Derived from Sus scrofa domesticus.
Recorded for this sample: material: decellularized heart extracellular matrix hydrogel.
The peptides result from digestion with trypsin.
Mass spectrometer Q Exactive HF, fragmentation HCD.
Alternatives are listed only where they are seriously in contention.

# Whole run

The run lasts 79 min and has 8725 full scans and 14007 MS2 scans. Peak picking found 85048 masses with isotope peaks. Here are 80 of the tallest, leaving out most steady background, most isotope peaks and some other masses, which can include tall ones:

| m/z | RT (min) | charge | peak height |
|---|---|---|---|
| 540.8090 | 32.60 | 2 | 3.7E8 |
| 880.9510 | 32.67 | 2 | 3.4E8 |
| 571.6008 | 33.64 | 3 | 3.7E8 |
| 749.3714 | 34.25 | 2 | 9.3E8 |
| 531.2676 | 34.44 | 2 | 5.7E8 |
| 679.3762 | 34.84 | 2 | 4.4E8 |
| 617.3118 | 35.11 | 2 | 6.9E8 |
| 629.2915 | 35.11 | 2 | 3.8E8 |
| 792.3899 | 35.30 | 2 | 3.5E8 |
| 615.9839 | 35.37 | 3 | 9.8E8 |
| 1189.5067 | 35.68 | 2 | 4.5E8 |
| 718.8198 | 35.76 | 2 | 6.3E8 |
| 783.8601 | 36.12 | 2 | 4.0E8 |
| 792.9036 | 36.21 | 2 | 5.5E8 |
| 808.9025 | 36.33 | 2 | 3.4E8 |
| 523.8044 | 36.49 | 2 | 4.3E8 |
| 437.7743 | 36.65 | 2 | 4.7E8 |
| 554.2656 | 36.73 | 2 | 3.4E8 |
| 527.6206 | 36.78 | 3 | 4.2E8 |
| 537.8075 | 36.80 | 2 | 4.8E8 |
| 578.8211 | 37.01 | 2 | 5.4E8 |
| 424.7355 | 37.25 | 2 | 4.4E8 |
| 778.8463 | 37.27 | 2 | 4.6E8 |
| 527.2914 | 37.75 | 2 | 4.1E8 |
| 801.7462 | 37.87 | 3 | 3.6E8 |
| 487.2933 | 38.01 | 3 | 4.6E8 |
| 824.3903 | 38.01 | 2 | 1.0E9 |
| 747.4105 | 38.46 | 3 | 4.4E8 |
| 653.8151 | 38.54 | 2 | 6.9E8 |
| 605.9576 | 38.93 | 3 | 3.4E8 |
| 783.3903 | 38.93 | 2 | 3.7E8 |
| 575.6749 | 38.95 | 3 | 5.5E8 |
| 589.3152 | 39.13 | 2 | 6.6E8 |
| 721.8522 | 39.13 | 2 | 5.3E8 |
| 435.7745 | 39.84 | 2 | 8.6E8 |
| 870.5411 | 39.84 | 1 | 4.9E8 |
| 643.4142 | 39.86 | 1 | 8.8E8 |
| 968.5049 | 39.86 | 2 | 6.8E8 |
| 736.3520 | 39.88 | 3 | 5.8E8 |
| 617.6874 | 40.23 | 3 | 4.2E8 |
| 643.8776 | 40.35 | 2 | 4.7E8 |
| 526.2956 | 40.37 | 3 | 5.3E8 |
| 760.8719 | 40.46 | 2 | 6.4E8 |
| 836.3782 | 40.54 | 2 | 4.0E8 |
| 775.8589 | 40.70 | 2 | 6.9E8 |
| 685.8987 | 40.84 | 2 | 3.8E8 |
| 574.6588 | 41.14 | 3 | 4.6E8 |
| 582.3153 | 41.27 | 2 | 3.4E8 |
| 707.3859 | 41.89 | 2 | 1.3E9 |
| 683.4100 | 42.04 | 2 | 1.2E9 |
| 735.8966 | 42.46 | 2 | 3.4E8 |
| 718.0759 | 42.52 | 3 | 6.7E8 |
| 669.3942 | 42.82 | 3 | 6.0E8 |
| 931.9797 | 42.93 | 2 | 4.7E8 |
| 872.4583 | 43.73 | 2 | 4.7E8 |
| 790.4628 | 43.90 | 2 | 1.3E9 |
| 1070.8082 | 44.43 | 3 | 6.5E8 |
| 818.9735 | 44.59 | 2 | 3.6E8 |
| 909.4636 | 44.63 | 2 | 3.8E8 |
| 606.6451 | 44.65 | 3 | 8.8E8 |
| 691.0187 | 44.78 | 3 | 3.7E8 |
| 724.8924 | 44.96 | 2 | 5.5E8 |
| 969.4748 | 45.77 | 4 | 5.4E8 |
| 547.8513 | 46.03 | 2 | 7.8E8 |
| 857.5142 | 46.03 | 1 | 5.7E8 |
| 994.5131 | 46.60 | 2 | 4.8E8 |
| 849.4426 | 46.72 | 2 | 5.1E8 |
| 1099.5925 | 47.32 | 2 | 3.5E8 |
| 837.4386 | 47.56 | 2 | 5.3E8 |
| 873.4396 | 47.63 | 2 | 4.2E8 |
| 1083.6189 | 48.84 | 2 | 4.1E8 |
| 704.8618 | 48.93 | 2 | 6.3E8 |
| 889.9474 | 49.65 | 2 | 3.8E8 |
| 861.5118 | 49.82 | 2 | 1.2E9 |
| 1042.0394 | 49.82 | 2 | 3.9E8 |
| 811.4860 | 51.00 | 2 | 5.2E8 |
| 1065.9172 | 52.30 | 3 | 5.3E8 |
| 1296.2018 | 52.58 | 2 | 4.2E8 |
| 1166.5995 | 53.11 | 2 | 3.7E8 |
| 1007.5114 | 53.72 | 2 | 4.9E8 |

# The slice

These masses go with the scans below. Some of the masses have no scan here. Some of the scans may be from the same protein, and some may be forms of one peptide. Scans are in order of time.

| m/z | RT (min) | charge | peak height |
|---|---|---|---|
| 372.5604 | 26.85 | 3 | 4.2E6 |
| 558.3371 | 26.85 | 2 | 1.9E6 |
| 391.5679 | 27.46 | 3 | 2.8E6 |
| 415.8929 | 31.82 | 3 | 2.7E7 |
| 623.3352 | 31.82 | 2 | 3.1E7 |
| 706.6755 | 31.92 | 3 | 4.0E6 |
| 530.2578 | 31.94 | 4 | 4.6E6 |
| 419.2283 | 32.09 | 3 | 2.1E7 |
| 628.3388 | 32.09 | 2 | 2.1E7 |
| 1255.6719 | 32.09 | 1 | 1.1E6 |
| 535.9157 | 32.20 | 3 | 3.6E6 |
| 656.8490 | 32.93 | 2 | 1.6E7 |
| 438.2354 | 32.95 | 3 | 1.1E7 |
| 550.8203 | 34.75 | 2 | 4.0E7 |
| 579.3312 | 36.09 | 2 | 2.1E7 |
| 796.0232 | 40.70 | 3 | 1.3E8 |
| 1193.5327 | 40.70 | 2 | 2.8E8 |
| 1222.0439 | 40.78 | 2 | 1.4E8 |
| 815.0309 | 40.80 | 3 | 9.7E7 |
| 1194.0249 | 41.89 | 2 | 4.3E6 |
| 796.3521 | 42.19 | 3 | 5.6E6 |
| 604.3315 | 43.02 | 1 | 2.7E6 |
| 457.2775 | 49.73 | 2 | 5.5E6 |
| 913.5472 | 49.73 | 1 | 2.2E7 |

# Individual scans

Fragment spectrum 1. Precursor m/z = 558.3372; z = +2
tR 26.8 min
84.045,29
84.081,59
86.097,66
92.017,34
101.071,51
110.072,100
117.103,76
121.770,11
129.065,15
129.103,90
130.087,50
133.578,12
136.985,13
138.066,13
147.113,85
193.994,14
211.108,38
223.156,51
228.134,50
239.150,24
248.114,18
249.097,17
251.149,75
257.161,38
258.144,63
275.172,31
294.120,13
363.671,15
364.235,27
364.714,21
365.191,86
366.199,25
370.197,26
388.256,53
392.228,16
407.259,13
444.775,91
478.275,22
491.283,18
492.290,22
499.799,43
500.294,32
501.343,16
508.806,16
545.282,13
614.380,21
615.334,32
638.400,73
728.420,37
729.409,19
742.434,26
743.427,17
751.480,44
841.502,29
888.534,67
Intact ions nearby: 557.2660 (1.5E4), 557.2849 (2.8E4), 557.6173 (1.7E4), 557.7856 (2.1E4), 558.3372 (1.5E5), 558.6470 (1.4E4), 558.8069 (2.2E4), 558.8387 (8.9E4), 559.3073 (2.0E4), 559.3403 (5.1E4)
Potential peptides: {"VQHIHLLQK": 0.99}
From: Fibrinogen alpha chain (A0A8D1JIP8)
Fragment assignments: 84.045 Q-NH3 immonium, 84.081 K-NH3 immonium, 86.097 L/I immonium, 101.071 Q immonium, 110.072 H immonium, 129.103 y1-H2O, 130.087 y1-NH3, 147.113 y1, 211.108 b2-NH3, 223.156 HI-CO internal, 228.134 b2, 251.149 HI internal, 257.161 y2-H2O, 258.144 y2-NH3, 275.172 y2, 364.235 IHL internal, 364.714 b6^2, 365.191 b3, 388.256 y3, 444.775 y7^2, 478.275 b4, 492.290 HLLQ internal, 500.294 y8-NH3^2, 501.343 y4, 508.806 y8^2, 615.334 b5, 638.400 y5, 728.420 b6, 751.480 y6, 841.502 b7, 888.534 y7

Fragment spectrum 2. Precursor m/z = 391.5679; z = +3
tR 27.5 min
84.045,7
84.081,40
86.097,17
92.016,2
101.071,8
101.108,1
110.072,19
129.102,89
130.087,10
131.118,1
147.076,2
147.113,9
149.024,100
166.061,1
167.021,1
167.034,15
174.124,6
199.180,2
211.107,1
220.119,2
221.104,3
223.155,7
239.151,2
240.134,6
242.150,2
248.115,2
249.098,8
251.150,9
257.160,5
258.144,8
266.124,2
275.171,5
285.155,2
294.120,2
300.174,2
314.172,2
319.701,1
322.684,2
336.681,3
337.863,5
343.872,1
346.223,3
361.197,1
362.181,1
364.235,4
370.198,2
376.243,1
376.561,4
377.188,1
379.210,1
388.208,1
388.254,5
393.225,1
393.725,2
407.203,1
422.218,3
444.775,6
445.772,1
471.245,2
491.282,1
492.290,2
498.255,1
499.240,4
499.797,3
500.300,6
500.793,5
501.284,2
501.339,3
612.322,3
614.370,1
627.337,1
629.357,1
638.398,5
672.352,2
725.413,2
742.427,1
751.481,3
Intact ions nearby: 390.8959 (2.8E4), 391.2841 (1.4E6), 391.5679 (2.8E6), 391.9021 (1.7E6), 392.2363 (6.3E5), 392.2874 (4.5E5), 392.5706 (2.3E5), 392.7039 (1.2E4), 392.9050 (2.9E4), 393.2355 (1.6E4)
Relative to scan 1, the neutral mass is about 57.02 Da heavier. The peaks in common include scan 1's y1, y2, y3, y4, y5, y6 and y7^2. Moved by the same mass, divided by the ion's charge: scan 1's b2 to 285.155, b3 to 422.218, b5 to 672.352, b6^2 to 393.225.
Potential peptides: {"[+57.0215]-VQHIHLLQK": 0.65, "none of these": 0.35}
From: Fibrinogen alpha chain (A0A8D1JIP8), if the peptide is right
Fragment assignments: 84.045 Q-NH3 immonium, 84.081 K-NH3 immonium, 86.097 L/I immonium, 101.071 Q immonium, 101.108 K immonium, 110.072 H immonium, 129.102 a1, 130.087 y1-NH3, 147.113 y1, 223.155 HI-CO internal, 242.150 LQ internal, 251.150 HI internal, 257.160 a2, 258.144 y2-NH3, 266.124 QH internal, 275.171 y2, 285.155 b2, 319.701 y5^2, 336.681 b5^2, 364.235 IHL internal, 376.243 y6^2, 379.210 QHI internal, 388.208 HIH internal, 388.254 y3, 393.225 b6^2, 422.218 b3, 444.775 y7^2, 492.290 HLLQ internal, 501.339 y4, 638.398 y5, 672.352 b5, 751.481 y6

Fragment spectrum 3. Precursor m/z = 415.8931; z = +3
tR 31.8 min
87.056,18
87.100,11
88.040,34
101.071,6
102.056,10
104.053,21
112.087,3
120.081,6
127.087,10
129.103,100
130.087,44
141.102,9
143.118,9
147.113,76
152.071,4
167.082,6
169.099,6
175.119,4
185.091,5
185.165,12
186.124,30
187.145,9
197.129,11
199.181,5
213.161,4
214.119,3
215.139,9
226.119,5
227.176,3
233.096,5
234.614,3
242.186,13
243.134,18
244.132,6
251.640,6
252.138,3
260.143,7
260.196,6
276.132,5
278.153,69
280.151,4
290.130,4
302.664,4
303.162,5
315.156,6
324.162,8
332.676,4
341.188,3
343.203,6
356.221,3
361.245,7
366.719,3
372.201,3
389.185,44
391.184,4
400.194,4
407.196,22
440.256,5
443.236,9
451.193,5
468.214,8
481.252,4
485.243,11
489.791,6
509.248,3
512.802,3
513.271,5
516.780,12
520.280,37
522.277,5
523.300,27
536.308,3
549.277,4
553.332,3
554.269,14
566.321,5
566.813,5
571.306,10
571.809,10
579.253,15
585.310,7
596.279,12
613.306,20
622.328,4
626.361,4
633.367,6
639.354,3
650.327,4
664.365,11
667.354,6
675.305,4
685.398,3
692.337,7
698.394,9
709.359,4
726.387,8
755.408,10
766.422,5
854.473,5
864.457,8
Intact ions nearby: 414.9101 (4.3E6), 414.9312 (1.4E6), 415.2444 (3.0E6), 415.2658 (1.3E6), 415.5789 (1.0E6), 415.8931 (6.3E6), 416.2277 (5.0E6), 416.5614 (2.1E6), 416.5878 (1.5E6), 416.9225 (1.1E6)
Potential peptides: {"NVRDQLIEMK": 0.99}
From: Fibrinogen alpha chain (A0A8D1JIP8)
Fragment assignments: 87.056 a1, 88.040 D immonium, 101.071 Q immonium, 102.056 E immonium, 104.053 M immonium, 112.087 R-NH3 immonium, 129.103 y1-H2O, 130.087 y1-NH3, 147.113 y1, 186.124 a2, 199.181 LI-CO internal, 214.119 b2, 215.139 IE-CO internal, 227.176 LI internal, 234.614 b4-NH3^2, 243.134 IE internal, 251.640 y4-H2O^2, 260.143 y2-H2O, 278.153 y2, 389.185 y3-H2O, 400.194 RDQ internal, 407.196 y3, 485.243 b4, 516.780 y8^2, 520.280 y4, 585.310 a5, 596.279 b5-NH3, 613.306 b5, 633.367 y5, 698.394 a6, 709.359 b6-NH3, 726.387 b6

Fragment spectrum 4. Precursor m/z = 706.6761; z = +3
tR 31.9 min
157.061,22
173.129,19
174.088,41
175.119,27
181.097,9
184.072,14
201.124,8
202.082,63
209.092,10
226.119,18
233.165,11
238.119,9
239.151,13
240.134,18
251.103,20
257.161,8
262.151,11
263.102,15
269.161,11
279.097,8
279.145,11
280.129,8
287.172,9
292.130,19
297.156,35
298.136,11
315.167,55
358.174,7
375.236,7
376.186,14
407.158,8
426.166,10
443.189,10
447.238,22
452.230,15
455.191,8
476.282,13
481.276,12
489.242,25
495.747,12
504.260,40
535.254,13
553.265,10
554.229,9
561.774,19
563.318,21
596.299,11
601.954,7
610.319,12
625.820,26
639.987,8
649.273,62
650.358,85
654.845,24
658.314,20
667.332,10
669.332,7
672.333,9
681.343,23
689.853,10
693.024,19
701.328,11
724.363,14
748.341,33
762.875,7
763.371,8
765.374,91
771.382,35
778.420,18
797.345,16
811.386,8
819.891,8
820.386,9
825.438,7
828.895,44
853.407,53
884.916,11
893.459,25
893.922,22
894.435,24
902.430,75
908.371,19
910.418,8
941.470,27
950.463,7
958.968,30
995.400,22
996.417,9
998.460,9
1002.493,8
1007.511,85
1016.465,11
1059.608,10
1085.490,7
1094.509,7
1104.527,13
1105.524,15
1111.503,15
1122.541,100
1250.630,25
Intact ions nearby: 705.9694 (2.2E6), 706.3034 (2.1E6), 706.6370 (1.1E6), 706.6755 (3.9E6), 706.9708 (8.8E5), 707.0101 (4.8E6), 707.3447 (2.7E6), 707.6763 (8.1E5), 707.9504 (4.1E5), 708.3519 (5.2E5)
Potential peptides: {"NSLFDYQKN[+0.9840]NKDSSTLSR": 0.98}
From: Fibrinogen alpha chain (A0A8D1JIP8)
Fragment assignments: 173.129 SL-CO internal, 174.088 a2, 175.119 y1, 184.072 b2-H2O, 201.124 SL internal, 202.082 b2, 251.103 DY-CO internal, 257.161 QK internal, 262.151 y2, 263.102 FD internal, 279.097 DY internal, 287.172 a3, 292.130 YQ internal, 297.156 b3-H2O, 298.136 b3-NH3, 315.167 b3, 358.174 KN[+0.9840]N internal, 375.236 y3, 376.186 LFD internal, 407.158 DYQ internal, 426.166 FDY internal, 447.238 y8^2, 476.282 y4, 495.747 y9-NH3^2, 504.260 y9^2, 535.254 DYQK internal, 553.265 y10-NH3^2, 561.774 y10^2, 563.318 y5, 601.954 y15^3, 625.820 y11^2, 681.343 y12-NH3^2, 689.853 y12^2, 748.341 y7-NH3, 762.875 y13-NH3^2, 763.371 y13-NH3^2 M+1, 765.374 y7, 771.382 y13^2, 819.891 y14-H2O^2, 820.386 y14-NH3^2, 828.895 y14^2, 893.922 y15-NH3^2, 902.430 y15^2, 950.463 y16-NH3^2, 958.968 y16^2, 1002.493 y17^2, 1007.511 y9, 1104.527 y10-H2O, 1105.524 y10-H2O M+1, 1111.503 b9, 1122.541 y10, 1250.630 y11

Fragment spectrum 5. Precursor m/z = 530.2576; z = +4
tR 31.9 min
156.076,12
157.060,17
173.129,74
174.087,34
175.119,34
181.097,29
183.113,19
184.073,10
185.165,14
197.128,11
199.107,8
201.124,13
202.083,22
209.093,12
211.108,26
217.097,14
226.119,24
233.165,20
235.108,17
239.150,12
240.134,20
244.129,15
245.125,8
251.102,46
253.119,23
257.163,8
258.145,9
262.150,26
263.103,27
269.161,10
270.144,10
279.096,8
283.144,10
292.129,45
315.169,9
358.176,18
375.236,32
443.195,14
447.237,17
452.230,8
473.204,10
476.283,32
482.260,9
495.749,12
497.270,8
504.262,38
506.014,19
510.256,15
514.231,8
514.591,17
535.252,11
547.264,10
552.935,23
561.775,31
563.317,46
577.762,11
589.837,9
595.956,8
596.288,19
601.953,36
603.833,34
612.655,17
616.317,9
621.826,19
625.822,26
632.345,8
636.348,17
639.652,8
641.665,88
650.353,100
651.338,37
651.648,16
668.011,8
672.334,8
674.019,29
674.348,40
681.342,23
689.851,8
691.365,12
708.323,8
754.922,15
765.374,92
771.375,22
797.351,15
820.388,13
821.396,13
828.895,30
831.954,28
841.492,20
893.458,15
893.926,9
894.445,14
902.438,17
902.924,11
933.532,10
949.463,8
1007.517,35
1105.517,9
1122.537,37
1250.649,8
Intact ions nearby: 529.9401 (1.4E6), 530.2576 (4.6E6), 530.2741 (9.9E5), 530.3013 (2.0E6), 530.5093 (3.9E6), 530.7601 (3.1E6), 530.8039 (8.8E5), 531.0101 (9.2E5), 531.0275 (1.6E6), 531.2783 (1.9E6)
The same neutral mass as scan 4, in a different charge state and at about the same time. Shared peaks include that scan's y10^2, y11, y11^2, y12^2, y13^2, y14^2, y15^2 and y15^3.
Potential peptides: {"NSLFDYQKN[+0.9840]NKDSSTLSR": 0.90, "NSLFDYQKNN[+0.9840]KDSSTLSR": 0.05}
From: Fibrinogen alpha chain (A0A8D1JIP8)
Fragment assignments, taking the likeliest candidate: 173.129 SL-CO internal, 174.087 a2, 175.119 y1, 183.113 SL-H2O internal, 184.073 b2-H2O, 201.124 SL internal, 202.083 b2, 235.108 FD-CO internal, 244.129 KN[+0.9840] internal, 245.125 y2-NH3, 251.102 DY-CO internal, 257.163 QK internal, 262.150 y2, 263.103 FD internal, 279.096 DY internal, 292.129 YQ internal, 315.169 b3, 358.176 KN[+0.9840]N internal, 375.236 y3, 447.237 y8^2, 476.283 y4, 495.749 y9-NH3^2, 504.262 y9^2, 514.591 y13^3, 535.252 DYQK internal, 552.935 y14^3, 561.775 y10^2, 563.317 y5, 601.953 y15^3, 625.822 y11^2, 632.345 y6-H2O, 639.652 y16^3, 650.353 y6, 681.342 y12-NH3^2, 689.851 y12^2, 765.374 y7, 771.375 y13^2, 820.388 y14-NH3^2, 828.895 y14^2, 893.458 y8, 893.926 y15-NH3^2, 902.438 y15^2, 1007.517 y9, 1105.517 y10-NH3, 1122.537 y10, 1250.649 y11

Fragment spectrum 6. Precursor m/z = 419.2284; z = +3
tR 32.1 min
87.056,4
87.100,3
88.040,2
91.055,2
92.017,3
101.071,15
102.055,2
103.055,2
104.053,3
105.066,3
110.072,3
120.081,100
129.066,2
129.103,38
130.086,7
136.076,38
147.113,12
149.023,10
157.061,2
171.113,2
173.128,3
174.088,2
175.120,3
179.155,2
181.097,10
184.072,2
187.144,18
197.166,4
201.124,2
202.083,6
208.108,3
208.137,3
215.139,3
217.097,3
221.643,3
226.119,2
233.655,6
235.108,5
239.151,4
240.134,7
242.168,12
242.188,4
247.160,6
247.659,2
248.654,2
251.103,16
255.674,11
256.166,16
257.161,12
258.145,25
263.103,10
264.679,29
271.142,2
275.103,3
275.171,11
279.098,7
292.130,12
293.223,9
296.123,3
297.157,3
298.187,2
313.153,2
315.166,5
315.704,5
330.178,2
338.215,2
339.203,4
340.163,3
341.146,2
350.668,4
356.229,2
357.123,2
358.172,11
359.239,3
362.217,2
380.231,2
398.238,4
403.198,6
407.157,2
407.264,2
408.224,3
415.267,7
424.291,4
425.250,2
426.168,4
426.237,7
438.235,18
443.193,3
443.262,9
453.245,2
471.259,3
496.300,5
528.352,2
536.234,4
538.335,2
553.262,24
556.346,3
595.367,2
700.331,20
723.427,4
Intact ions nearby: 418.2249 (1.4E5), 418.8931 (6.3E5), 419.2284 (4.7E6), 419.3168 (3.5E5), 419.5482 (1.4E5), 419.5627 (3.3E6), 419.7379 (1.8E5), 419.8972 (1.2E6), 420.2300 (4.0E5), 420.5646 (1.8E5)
Potential peptides: {"LKNSLFDYQK": 0.99}
From: Fibrinogen alpha chain (A0A8D1JIP8)
Fragment assignments: 87.056 N immonium, 88.040 D immonium, 101.071 Q immonium, 120.081 F immonium, 129.103 y1-H2O, 130.086 y1-NH3, 136.076 Y immonium, 147.113 y1, 173.128 SL-CO internal, 174.088 NS-CO internal, 184.072 NS-H2O internal, 201.124 SL internal, 202.083 NS internal, 235.108 FD-CO internal, 242.188 b2, 251.103 DY-CO internal, 257.161 y2-H2O, 258.145 y2-NH3, 263.103 FD internal, 275.171 y2, 279.098 DY internal, 292.130 YQ internal, 297.157 NSL-H2O internal, 315.166 NSL internal, 330.178 KNS internal, 338.215 b3-H2O, 339.203 b3-NH3, 350.668 y5^2, 356.229 b3, 407.157 DYQ internal, 415.267 a4, 425.250 b4-H2O, 426.168 FDY internal, 426.237 b4-NH3, 438.235 y3, 443.262 b4, 528.352 a5, 536.234 y4-NH3, 538.335 b5-H2O, 553.262 y4, 556.346 b5, 700.331 y5

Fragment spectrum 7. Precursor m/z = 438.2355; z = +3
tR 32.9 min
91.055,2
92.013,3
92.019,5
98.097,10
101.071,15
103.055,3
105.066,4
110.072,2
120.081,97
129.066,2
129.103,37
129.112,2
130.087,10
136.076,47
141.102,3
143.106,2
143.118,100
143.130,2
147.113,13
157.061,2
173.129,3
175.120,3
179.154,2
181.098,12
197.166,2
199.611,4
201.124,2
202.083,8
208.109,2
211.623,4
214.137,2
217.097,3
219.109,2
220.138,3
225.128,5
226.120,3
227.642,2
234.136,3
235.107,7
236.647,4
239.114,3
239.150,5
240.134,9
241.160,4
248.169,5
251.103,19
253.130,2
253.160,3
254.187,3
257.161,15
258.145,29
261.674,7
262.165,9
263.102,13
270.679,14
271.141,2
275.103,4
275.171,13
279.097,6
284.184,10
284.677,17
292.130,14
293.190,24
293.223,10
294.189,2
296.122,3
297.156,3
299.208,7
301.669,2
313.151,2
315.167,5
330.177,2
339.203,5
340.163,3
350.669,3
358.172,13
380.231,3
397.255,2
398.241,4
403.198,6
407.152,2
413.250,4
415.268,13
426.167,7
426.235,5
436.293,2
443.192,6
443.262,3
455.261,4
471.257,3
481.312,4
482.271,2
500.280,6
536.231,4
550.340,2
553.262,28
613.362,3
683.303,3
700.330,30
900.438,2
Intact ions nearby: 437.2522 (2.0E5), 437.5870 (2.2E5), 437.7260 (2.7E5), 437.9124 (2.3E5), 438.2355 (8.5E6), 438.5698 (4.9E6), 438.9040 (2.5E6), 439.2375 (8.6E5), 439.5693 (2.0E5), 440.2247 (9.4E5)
Against scan 6, this peptide measures about 57.02 Da heavier. Recurring here: scan 6's y1, y2, y4, y5 and y5^2. Shifted by that mass: that scan's b2 to 299.208, b3 to 413.250, b4 to 500.280, b5 to 613.362.
Potential peptides: {"[+57.0215]-LKNSLFDYQK": 0.70, "none of these": 0.30}
From: Fibrinogen alpha chain (A0A8D1JIP8), if the peptide is right
Fragment assignments: 101.071 Q immonium, 120.081 F immonium, 129.103 y1-H2O, 130.087 y1-NH3, 136.076 Y immonium, 141.102 b2-H2O^2, 143.118 a1, 147.113 y1, 173.129 SL-CO internal, 201.124 SL internal, 202.083 NS internal, 235.107 FD-CO internal, 251.103 DY-CO internal, 257.161 y2-H2O, 258.145 y2-NH3, 263.102 FD internal, 275.171 y2, 279.097 DY internal, 292.130 YQ internal, 297.156 NSL-H2O internal, 299.208 b2, 315.167 NSL internal, 330.177 KNS internal, 350.669 y5^2, 413.250 b3, 426.167 FDY internal, 443.262 KNSL internal, 482.271 b4-H2O, 500.280 b4, 536.231 y4-NH3, 553.262 y4, 613.362 b5, 683.303 y5-NH3, 700.330 y5, 900.438 y7

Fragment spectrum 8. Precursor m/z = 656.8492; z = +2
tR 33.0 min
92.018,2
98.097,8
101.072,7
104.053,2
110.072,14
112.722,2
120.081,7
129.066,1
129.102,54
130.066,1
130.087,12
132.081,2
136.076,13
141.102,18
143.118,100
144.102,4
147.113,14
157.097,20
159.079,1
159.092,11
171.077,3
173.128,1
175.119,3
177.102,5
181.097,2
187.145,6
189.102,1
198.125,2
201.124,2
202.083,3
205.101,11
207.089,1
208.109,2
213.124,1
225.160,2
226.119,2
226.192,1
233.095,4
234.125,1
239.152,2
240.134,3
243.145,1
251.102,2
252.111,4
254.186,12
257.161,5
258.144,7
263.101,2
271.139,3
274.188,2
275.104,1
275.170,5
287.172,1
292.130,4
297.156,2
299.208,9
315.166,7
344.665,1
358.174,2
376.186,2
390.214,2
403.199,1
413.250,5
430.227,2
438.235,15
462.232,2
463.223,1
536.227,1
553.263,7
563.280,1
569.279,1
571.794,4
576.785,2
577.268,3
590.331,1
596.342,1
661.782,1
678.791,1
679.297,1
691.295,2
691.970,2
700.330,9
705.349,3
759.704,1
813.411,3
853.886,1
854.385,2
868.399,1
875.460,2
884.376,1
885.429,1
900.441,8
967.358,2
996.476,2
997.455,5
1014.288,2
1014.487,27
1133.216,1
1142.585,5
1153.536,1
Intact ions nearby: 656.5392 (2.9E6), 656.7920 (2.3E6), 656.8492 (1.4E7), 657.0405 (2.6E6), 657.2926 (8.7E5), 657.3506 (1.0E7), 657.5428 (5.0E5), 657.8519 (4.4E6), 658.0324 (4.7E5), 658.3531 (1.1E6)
Against scan 6, the neutral mass is about 57.02 Da heavier. The peaks in common include scan 6's y1, y2, y3, y4 and y5. Moved by the same mass: scan 6's b2 to 299.208, b3 to 413.250.
Potential peptides: {"[+57.0215]-LKNSLFDYQK": 0.90}
From: Fibrinogen alpha chain (A0A8D1JIP8)
Fragment assignments: 101.072 Q immonium, 120.081 F immonium, 129.102 y1-H2O, 130.087 y1-NH3, 136.076 Y immonium, 143.118 a1, 147.113 y1, 173.128 SL-CO internal, 201.124 SL internal, 202.083 NS internal, 243.145 KN internal, 257.161 y2-H2O, 258.144 y2-NH3, 263.101 FD internal, 275.170 y2, 292.130 YQ internal, 297.156 NSL-H2O internal, 299.208 b2, 315.166 NSL internal, 376.186 LFD internal, 413.250 b3, 438.235 y3, 462.232 NSLF internal, 553.263 y4, 563.280 y9-NH3^2, 571.794 y9^2, 596.342 b5-NH3, 700.330 y5, 813.411 y6, 875.460 b7, 900.441 y7, 996.476 y8-H2O, 997.455 y8-NH3, 1014.487 y8, 1142.585 y9

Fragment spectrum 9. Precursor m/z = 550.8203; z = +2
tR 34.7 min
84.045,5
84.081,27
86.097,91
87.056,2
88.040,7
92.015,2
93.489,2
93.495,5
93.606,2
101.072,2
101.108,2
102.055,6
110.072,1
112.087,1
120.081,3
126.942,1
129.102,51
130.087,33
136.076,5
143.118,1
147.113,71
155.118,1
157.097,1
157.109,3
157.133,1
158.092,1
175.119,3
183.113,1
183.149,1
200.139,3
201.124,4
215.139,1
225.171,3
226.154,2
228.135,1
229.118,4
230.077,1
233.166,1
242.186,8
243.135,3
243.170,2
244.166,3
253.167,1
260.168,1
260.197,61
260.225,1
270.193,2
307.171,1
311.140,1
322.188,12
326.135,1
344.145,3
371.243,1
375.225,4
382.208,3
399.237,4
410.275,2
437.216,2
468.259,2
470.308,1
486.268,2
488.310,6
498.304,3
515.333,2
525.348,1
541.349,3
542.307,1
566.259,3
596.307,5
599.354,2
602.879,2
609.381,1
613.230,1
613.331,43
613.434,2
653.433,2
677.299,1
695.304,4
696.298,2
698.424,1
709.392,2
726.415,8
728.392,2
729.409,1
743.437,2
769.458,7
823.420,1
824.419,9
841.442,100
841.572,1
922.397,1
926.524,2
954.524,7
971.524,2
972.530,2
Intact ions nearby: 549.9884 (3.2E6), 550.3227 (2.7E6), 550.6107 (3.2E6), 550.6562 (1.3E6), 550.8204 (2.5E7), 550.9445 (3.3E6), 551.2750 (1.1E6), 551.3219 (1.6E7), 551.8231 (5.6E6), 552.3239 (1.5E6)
Potential peptides: {"RLEVDIDIK": 0.99}
From: Fibrinogen alpha chain (A0A8D1JIP8)
Fragment assignments: 84.045 E-H2O immonium, 84.081 K-NH3 immonium, 86.097 L/I immonium, 88.040 D immonium, 101.108 K immonium, 102.055 E immonium, 112.087 R-NH3 immonium, 129.102 y1-H2O, 130.087 y1-NH3, 147.113 y1, 201.124 EV-CO internal, 215.139 LE-CO internal, 229.118 EV internal, 242.186 y2-H2O, 243.135 LE internal, 243.170 y2-NH3, 253.167 b2-NH3, 260.197 y2, 270.193 b2, 307.171 b5^2, 326.135 EVD-H2O internal, 344.145 EVD internal, 371.243 a3, 375.225 y3, 382.208 b3-NH3, 399.237 b3, 470.308 a4, 488.310 y4, 498.304 b4, 542.307 precursor-NH3^2, 596.307 b5-NH3, 613.331 b5, 698.424 a6, 709.392 b6-NH3, 726.415 b6, 824.419 b7-NH3, 841.442 b7, 926.524 y8-H2O, 954.524 b8

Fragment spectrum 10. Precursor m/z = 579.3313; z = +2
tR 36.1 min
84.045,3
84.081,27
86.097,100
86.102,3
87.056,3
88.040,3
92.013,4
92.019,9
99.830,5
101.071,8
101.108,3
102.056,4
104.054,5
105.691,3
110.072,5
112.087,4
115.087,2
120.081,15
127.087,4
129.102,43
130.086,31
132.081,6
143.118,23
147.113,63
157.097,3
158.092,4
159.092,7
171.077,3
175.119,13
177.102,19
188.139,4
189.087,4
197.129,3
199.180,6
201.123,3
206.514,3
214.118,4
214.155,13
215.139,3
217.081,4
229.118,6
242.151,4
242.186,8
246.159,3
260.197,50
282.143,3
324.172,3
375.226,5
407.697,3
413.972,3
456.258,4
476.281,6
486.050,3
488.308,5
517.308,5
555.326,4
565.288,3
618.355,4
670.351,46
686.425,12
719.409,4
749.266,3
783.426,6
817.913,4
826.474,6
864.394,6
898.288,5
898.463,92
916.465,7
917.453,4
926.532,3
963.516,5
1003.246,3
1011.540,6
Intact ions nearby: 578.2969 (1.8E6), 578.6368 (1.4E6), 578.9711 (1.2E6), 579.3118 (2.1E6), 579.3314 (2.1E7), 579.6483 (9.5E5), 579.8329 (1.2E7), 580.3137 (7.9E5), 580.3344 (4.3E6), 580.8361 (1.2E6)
Compared with scan 9, the neutral mass is about 57.02 Da heavier. Recurring here: that scan's y1, y2, y3 and y4. Shifted by that mass: scan 9's b3 to 456.258, b4 to 555.326, b5 to 670.351, b7 to 898.463, b8 to 1011.540.
Potential peptides: {"[+57.0215]-RLEVDIDIK": 0.55, "RLE[+57.0215]VDIDIK": 0.05, "none of these": 0.40}
From: Fibrinogen alpha chain (A0A8D1JIP8), if the peptide is right
Fragment assignments, taking the likeliest candidate: 84.045 E-H2O immonium, 84.081 K-NH3 immonium, 86.097 L/I immonium, 88.040 D immonium, 101.108 K immonium, 102.056 E immonium, 112.087 R-NH3 immonium, 129.102 y1-H2O, 130.086 y1-NH3, 147.113 y1, 201.123 EV-CO internal, 229.118 EV internal, 242.186 y2-H2O, 260.197 y2, 375.226 y3, 456.258 b3, 488.308 y4, 555.326 b4, 670.351 b5, 898.463 b7, 1011.540 b8

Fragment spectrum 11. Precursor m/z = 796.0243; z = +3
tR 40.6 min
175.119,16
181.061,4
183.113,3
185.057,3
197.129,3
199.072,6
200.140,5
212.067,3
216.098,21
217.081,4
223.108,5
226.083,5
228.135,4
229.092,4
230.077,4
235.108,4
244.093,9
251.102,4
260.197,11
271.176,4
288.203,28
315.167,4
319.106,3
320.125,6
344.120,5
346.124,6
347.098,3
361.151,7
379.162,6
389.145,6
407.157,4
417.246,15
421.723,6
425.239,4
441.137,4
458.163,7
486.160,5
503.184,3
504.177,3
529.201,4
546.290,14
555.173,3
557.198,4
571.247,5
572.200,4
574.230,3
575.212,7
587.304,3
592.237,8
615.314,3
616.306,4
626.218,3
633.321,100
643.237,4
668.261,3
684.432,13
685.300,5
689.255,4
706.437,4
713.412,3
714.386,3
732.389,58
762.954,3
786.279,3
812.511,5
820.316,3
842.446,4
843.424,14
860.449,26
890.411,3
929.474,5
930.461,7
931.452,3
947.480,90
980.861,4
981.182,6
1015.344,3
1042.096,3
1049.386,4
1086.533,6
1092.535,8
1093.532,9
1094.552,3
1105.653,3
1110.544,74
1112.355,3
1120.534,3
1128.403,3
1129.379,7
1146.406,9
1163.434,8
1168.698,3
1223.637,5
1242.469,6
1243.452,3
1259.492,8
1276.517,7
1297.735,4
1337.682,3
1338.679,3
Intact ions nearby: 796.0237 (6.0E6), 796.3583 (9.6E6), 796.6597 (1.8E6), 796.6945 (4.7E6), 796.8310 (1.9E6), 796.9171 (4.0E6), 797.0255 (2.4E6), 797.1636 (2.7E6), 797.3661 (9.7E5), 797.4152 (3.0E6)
Potential peptides: {"GDFSNANNNDNIYSQVSEELR": 0.99}
From: Fibrinogen alpha chain (A0A8D1JIP8)
Fragment assignments: 175.119 y1, 199.072 SE-H2O internal, 200.140 NI-CO internal, 216.098 SQ internal, 217.081 SE internal, 223.108 YS-CO internal, 228.135 NI internal, 229.092 NN internal, 230.077 ND internal, 235.108 FS internal, 251.102 YS internal, 271.176 y2-NH3, 288.203 y2, 315.167 SQV internal, 320.125 b3, 344.120 NND internal, 346.124 SEE internal, 379.162 a4, 389.145 b4-H2O, 407.157 b4, 417.246 y3, 421.723 y7-H2O^2, 458.163 NNND internal, 504.177 b5-NH3, 546.290 y4, 574.230 b6-H2O, 575.212 b6-NH3, 592.237 b6, 615.314 y5-H2O, 633.321 y5, 689.255 b7-NH3, 714.386 y6-H2O, 732.389 y6, 820.316 b8, 842.446 y7-H2O, 843.424 y7-NH3, 860.449 y7, 929.474 y8-H2O, 930.461 y8-NH3, 947.480 y8, 1049.386 b10, 1092.535 y9-H2O, 1093.532 y9-H2O M+1, 1110.544 y9, 1146.406 b11-NH3, 1163.434 b11, 1223.637 y10, 1259.492 b12-NH3, 1276.517 b12, 1337.682 y11, 1338.679 y11 M+1

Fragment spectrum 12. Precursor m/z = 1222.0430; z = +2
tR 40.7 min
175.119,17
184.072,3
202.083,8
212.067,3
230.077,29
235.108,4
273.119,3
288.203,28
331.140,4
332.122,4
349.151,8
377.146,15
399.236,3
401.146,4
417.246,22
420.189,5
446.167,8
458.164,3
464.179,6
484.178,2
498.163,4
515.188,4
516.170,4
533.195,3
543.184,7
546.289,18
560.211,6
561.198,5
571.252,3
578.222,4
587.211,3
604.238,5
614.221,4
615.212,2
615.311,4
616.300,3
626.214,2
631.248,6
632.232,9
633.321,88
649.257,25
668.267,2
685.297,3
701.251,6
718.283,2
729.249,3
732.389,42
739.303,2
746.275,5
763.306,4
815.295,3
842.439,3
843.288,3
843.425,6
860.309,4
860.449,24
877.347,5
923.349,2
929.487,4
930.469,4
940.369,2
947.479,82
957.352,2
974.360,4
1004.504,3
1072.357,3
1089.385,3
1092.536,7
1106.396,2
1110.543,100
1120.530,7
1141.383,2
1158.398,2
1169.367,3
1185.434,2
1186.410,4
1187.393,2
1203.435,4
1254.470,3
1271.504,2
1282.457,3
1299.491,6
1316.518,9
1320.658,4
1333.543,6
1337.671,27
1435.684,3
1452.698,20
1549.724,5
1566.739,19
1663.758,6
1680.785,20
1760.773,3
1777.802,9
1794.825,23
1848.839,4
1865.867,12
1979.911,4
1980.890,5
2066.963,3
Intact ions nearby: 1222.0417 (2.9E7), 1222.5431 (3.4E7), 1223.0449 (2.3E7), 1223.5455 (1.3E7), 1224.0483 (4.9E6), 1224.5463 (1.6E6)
Potential peptides: {"GD[+57.0215]FSNANNNDNIYSQVSEELR": 0.35, "none of these": 0.65}
From: Fibrinogen alpha chain (A0A8D1JIP8), if the peptide is right
Fragment assignments: 175.119 y1, 202.083 a2, 212.067 b2-H2O, 230.077 b2, 235.108 FS internal, 273.119 SNA internal, 288.203 y2, 349.151 a3, 377.146 b3, 399.236 y3-H2O, 417.246 y3, 420.189 FSNA internal, 446.167 b4-H2O, 458.164 NNND internal, 464.179 b4, 546.289 y4, 560.211 b5-H2O, 561.198 b5-NH3, 578.222 b5, 615.311 y5-H2O, 616.300 y5-NH3, 631.248 b6-H2O, 632.232 b6-NH3, 633.321 y5, 649.257 b6, 732.389 y6, 746.275 b7-NH3, 763.306 b7, 842.439 y7-H2O, 843.425 y7-NH3, 860.449 y7, 877.347 b8, 947.479 y8, 974.360 b9-NH3, 1089.385 b10-NH3, 1092.536 y9-H2O, 1110.543 y9, 1203.435 b11-NH3, 1316.518 b12-NH3, 1333.543 b12, 1337.671 y11, 1435.684 y12-NH3, 1452.698 y12, 1549.724 y13-NH3, 1566.739 y13, 1663.758 y14-NH3, 1680.785 y14, 1777.802 y15-NH3, 1794.825 y15, 1848.839 y16-NH3, 1865.867 y16, 1979.911 y17

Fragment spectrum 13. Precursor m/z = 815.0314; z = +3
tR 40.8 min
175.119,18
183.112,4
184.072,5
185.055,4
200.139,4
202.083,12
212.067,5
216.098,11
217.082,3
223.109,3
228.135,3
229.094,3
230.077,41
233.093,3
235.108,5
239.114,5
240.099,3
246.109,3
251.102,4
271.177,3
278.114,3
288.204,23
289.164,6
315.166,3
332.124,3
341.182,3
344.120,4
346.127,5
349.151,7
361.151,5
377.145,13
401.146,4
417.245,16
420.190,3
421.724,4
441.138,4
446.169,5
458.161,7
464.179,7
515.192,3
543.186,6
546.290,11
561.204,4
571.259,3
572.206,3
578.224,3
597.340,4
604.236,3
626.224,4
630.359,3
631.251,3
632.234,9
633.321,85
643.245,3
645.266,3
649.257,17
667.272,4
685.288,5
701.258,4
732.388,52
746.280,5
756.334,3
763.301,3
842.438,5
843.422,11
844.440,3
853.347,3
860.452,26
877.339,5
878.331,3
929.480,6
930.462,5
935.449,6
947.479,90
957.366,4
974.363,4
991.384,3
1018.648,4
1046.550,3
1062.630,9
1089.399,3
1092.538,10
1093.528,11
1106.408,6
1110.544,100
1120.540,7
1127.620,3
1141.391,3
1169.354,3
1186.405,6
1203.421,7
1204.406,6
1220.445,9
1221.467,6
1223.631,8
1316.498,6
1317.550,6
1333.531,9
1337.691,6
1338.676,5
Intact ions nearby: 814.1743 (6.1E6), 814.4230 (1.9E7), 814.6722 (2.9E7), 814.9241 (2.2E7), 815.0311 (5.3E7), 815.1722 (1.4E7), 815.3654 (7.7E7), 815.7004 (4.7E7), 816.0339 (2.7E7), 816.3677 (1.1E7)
Relative to scan 11, this peptide measures about 57.02 Da heavier. The peaks in common include that scan's y3, y4, y5, y6, y7, y8, y9 and y10. Moved by the same mass: that scan's b3 to 377.145, b4 to 464.179, b6 to 649.257, b8 to 877.339, b10 to 1106.408.
Potential peptides: {"[+57.0215]-GDFSNANNNDNIYSQVSEELR": 0.60, "GD[+57.0215]FSNANNNDNIYSQVSEELR": 0.05, "none of these": 0.35}
From: Fibrinogen alpha chain (A0A8D1JIP8), if the peptide is right
Fragment assignments, taking the likeliest candidate: 175.119 y1, 200.139 NI-CO internal, 202.083 a2, 212.067 b2-H2O, 216.098 SQ internal, 217.082 SE internal, 223.109 YS-CO internal, 228.135 NI internal, 229.094 NN internal, 230.077 b2, 233.093 YS-H2O internal, 235.108 FS internal, 251.102 YS internal, 271.177 y2-NH3, 288.204 y2, 315.166 SQV internal, 344.120 NND internal, 346.127 SEE internal, 349.151 a3, 377.145 b3, 417.245 y3, 420.190 FSNA internal, 421.724 y7-H2O^2, 446.169 b4-H2O, 458.161 NNND internal, 464.179 b4, 546.290 y4, 578.224 b5, 631.251 b6-H2O, 632.234 b6-NH3, 633.321 y5, 649.257 b6, 732.388 y6, 746.280 b7-NH3, 763.301 b7, 842.438 y7-H2O, 843.422 y7-NH3, 860.452 y7, 877.339 b8, 929.480 y8-H2O, 930.462 y8-NH3, 947.479 y8, 974.363 b9-NH3, 991.384 b9, 1089.399 b10-NH3, 1092.538 y9-H2O, 1093.528 y9-NH3, 1106.408 b10, 1110.544 y9, 1203.421 b11-NH3, 1220.445 b11, 1223.631 y10, 1316.498 b12-NH3, 1333.531 b12

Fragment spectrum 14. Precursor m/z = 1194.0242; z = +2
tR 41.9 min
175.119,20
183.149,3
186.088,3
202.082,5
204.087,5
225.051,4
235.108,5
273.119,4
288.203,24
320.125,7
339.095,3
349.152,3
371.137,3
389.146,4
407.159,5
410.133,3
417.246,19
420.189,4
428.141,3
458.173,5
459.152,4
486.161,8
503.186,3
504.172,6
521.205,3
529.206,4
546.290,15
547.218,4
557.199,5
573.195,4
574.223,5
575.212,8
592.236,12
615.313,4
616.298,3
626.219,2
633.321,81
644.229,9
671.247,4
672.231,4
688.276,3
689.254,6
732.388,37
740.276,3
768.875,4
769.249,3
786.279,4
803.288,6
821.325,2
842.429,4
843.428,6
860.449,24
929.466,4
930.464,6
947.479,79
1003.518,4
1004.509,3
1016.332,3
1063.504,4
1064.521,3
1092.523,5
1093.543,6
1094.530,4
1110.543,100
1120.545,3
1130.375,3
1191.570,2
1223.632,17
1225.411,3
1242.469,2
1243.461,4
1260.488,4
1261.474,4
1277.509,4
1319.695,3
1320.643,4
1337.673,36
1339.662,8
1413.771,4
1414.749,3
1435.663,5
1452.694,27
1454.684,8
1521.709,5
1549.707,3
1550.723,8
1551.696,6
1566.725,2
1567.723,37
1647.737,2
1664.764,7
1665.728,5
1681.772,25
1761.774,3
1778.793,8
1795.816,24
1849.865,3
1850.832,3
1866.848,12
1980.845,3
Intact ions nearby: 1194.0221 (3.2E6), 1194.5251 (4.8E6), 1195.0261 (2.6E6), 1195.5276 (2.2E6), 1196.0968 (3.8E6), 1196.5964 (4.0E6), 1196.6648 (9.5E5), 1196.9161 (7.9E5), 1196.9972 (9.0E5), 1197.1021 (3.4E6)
Compared with scan 11, the neutral mass is about 0.98 Da heavier. The peaks in common include scan 11's y4, y5, y6, y7, y8, y9, y10 and y11. Moved by the same mass: that scan's b12 to 1277.509.
Potential peptides: {"GDFSNANNN[+0.9840]DNIYSQVSEELR": 0.95}
From: Fibrinogen alpha chain (A0A8D1JIP8)
Fragment assignments: 175.119 y1, 186.088 NA internal, 202.082 SN internal, 235.108 FS internal, 273.119 SNA internal, 288.203 y2, 320.125 b3, 349.152 FSN internal, 389.146 b4-H2O, 407.159 b4, 417.246 y3, 420.189 FSNA internal, 503.186 b5-H2O, 504.172 b5-NH3, 521.205 b5, 546.290 y4, 574.223 b6-H2O, 575.212 b6-NH3, 592.236 b6, 615.313 y5-H2O, 616.298 y5-NH3, 633.321 y5, 688.276 b7-H2O, 689.254 b7-NH3, 732.388 y6, 803.288 b8-NH3, 842.429 y7-H2O, 843.428 y7-NH3, 860.449 y7, 929.466 y8-H2O, 930.464 y8-NH3, 947.479 y8, 1092.523 y9-H2O, 1110.543 y9, 1223.632 y10, 1260.488 b12-NH3, 1277.509 b12, 1320.643 y11-NH3, 1337.673 y11, 1435.663 y12-NH3, 1452.694 y12, 1549.707 y13-H2O, 1567.723 y13, 1681.772 y14, 1778.793 y15-NH3, 1795.816 y15, 1866.848 y16

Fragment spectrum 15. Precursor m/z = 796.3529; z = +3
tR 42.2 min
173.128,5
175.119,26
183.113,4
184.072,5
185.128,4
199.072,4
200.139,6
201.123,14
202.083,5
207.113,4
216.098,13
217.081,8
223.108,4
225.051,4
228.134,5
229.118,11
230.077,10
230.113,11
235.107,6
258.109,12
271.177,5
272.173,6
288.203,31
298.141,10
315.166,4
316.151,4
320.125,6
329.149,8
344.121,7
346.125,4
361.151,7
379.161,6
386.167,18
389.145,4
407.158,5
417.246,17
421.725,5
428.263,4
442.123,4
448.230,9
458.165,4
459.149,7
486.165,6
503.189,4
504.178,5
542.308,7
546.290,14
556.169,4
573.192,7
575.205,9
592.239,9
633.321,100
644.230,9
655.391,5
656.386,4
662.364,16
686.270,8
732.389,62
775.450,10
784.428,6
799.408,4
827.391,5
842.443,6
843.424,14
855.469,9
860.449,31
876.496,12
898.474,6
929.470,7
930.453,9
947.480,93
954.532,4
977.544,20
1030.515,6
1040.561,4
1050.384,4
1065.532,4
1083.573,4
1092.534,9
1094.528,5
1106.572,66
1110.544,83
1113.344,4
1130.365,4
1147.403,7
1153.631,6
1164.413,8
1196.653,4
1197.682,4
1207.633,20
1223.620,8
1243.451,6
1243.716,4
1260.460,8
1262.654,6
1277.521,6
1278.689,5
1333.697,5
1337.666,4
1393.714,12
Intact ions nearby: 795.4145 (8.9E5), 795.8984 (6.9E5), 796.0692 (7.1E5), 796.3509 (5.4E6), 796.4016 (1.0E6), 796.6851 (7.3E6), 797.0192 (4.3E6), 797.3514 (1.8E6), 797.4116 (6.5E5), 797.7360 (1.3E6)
Potential peptides: {"GDFSNANN[+0.9840]NDNIYSQVSEELR": 0.40, "GDFSNAN[+0.9840]NNDNIYSQVSEELR": 0.30, "GDFSNANNN[+0.9840]DNIYSQVSEELR": 0.25}
From: Fibrinogen alpha chain (A0A8D1JIP8)
Fragment assignments, taking the likeliest candidate: 175.119 y1, 184.072 SN-H2O internal, 199.072 SE-H2O internal, 200.139 NI-CO internal, 202.083 SN internal, 207.113 FS-CO internal, 216.098 SQ internal, 217.081 SE internal, 228.134 NI internal, 230.077 NN[+0.9840] internal, 235.107 FS internal, 271.177 y2-NH3, 288.203 y2, 298.141 VSE-H2O internal, 315.166 SQV internal, 316.151 VSE internal, 320.125 b3, 344.121 NN[+0.9840]N internal, 346.125 SEE internal, 379.161 a4, 389.145 b4-H2O, 407.158 b4, 417.246 y3, 421.725 y7-H2O^2, 459.149 NN[+0.9840]ND internal, 503.189 b5-H2O, 504.178 b5-NH3, 546.290 y4, 575.205 b6-NH3, 592.239 b6, 633.321 y5, 732.389 y6, 842.443 y7-H2O, 843.424 y7-NH3, 860.449 y7, 929.470 y8-H2O, 930.453 y8-NH3, 947.480 y8, 1050.384 b10, 1092.534 y9-H2O, 1110.544 y9, 1147.403 b11-NH3, 1164.413 b11, 1223.620 y10, 1337.666 y11

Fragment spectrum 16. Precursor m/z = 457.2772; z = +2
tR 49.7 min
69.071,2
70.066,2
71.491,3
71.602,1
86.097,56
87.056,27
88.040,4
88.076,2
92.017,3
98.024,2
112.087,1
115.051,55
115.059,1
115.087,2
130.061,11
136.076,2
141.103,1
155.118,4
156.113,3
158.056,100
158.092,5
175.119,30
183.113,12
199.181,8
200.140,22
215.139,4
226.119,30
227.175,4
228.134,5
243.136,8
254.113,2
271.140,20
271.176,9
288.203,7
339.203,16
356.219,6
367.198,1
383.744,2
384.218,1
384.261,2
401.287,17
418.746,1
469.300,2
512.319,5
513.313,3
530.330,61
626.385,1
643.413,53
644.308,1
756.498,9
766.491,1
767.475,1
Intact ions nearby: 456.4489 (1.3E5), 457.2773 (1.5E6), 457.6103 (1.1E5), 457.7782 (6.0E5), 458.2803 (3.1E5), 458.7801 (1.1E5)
Potential peptides: {"[+43.0058]-NIIELLR": 0.85, "none of these": 0.15}
From: Fibrinogen alpha chain (A0A8D1JIP8)
Fragment assignments: 86.097 L/I immonium, 87.056 N immonium, 112.087 R-NH3 immonium, 130.061 a1, 158.056 b1, 158.092 y1-NH3, 175.119 y1, 199.181 II-CO internal, 215.139 IE-CO internal, 227.175 II internal, 243.136 IE internal, 254.113 b2-NH3, 271.140 b2, 271.176 y2-NH3, 288.203 y2, 356.219 IIE internal, 367.198 b3-NH3, 384.261 y3-NH3, 401.287 y3, 469.300 IIEL internal, 512.319 y4-H2O, 530.330 y4, 626.385 y5-NH3, 643.413 y5, 756.498 y6

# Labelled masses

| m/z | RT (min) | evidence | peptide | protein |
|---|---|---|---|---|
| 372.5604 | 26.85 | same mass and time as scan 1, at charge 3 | VQHIHLLQK | Fibrinogen alpha chain (A0A8D1JIP8) |
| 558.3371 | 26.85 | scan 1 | VQHIHLLQK | Fibrinogen alpha chain (A0A8D1JIP8) |
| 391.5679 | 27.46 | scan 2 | [+57.0215]-VQHIHLLQK (uncertain) | Fibrinogen alpha chain (A0A8D1JIP8), if the peptide is right |
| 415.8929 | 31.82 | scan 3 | NVRDQLIEMK | Fibrinogen alpha chain (A0A8D1JIP8) |
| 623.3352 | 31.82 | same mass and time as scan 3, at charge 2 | NVRDQLIEMK | Fibrinogen alpha chain (A0A8D1JIP8) |
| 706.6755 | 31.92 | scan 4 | NSLFDYQKN[+0.9840]NKDSSTLSR | Fibrinogen alpha chain (A0A8D1JIP8) |
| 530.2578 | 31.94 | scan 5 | NSLFDYQKN[+0.9840]NKDSSTLSR (site uncertain) | Fibrinogen alpha chain (A0A8D1JIP8) |
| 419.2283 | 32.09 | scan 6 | LKNSLFDYQK | Fibrinogen alpha chain (A0A8D1JIP8) |
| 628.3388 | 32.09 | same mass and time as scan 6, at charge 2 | LKNSLFDYQK | Fibrinogen alpha chain (A0A8D1JIP8) |
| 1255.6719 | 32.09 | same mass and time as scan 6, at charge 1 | LKNSLFDYQK | Fibrinogen alpha chain (A0A8D1JIP8) |
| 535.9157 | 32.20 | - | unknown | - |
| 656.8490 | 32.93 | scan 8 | [+57.0215]-LKNSLFDYQK | Fibrinogen alpha chain (A0A8D1JIP8) |
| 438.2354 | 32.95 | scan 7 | [+57.0215]-LKNSLFDYQK (uncertain) | Fibrinogen alpha chain (A0A8D1JIP8), if the peptide is right |
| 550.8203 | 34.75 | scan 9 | RLEVDIDIK | Fibrinogen alpha chain (A0A8D1JIP8) |
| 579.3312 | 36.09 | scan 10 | [+57.0215]-RLEVDIDIK (uncertain) | Fibrinogen alpha chain (A0A8D1JIP8), if the peptide is right |
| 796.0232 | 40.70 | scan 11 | GDFSNANNNDNIYSQVSEELR | Fibrinogen alpha chain (A0A8D1JIP8) |
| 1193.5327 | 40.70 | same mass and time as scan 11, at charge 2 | GDFSNANNNDNIYSQVSEELR | Fibrinogen alpha chain (A0A8D1JIP8) |
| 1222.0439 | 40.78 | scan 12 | GD[+57.0215]FSNANNNDNIYSQVSEELR (only a guess) | Fibrinogen alpha chain (A0A8D1JIP8), if the peptide is right |
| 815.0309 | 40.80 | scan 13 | [+57.0215]-GDFSNANNNDNIYSQVSEELR (uncertain) | Fibrinogen alpha chain (A0A8D1JIP8), if the peptide is right |
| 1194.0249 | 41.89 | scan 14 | GDFSNANNN[+0.9840]DNIYSQVSEELR | Fibrinogen alpha chain (A0A8D1JIP8) |
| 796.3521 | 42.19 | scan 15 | GDFSNANN[+0.9840]NDNIYSQVSEELR (site uncertain) | Fibrinogen alpha chain (A0A8D1JIP8) |
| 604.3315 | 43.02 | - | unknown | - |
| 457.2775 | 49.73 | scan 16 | [+43.0058]-NIIELLR | Fibrinogen alpha chain (A0A8D1JIP8) |
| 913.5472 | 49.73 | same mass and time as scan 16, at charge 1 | [+43.0058]-NIIELLR | Fibrinogen alpha chain (A0A8D1JIP8) |

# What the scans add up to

- Scans 1, 3, 4, 5, 6, 8, 9, 11, 14, 15 and 16: 7 peptides of Fibrinogen alpha chain (A0A8D1JIP8). These scans cover residues 89-136 and 150-177 of its 923 residues. Scans 2, 7, 10, 12 and 13 may belong here too.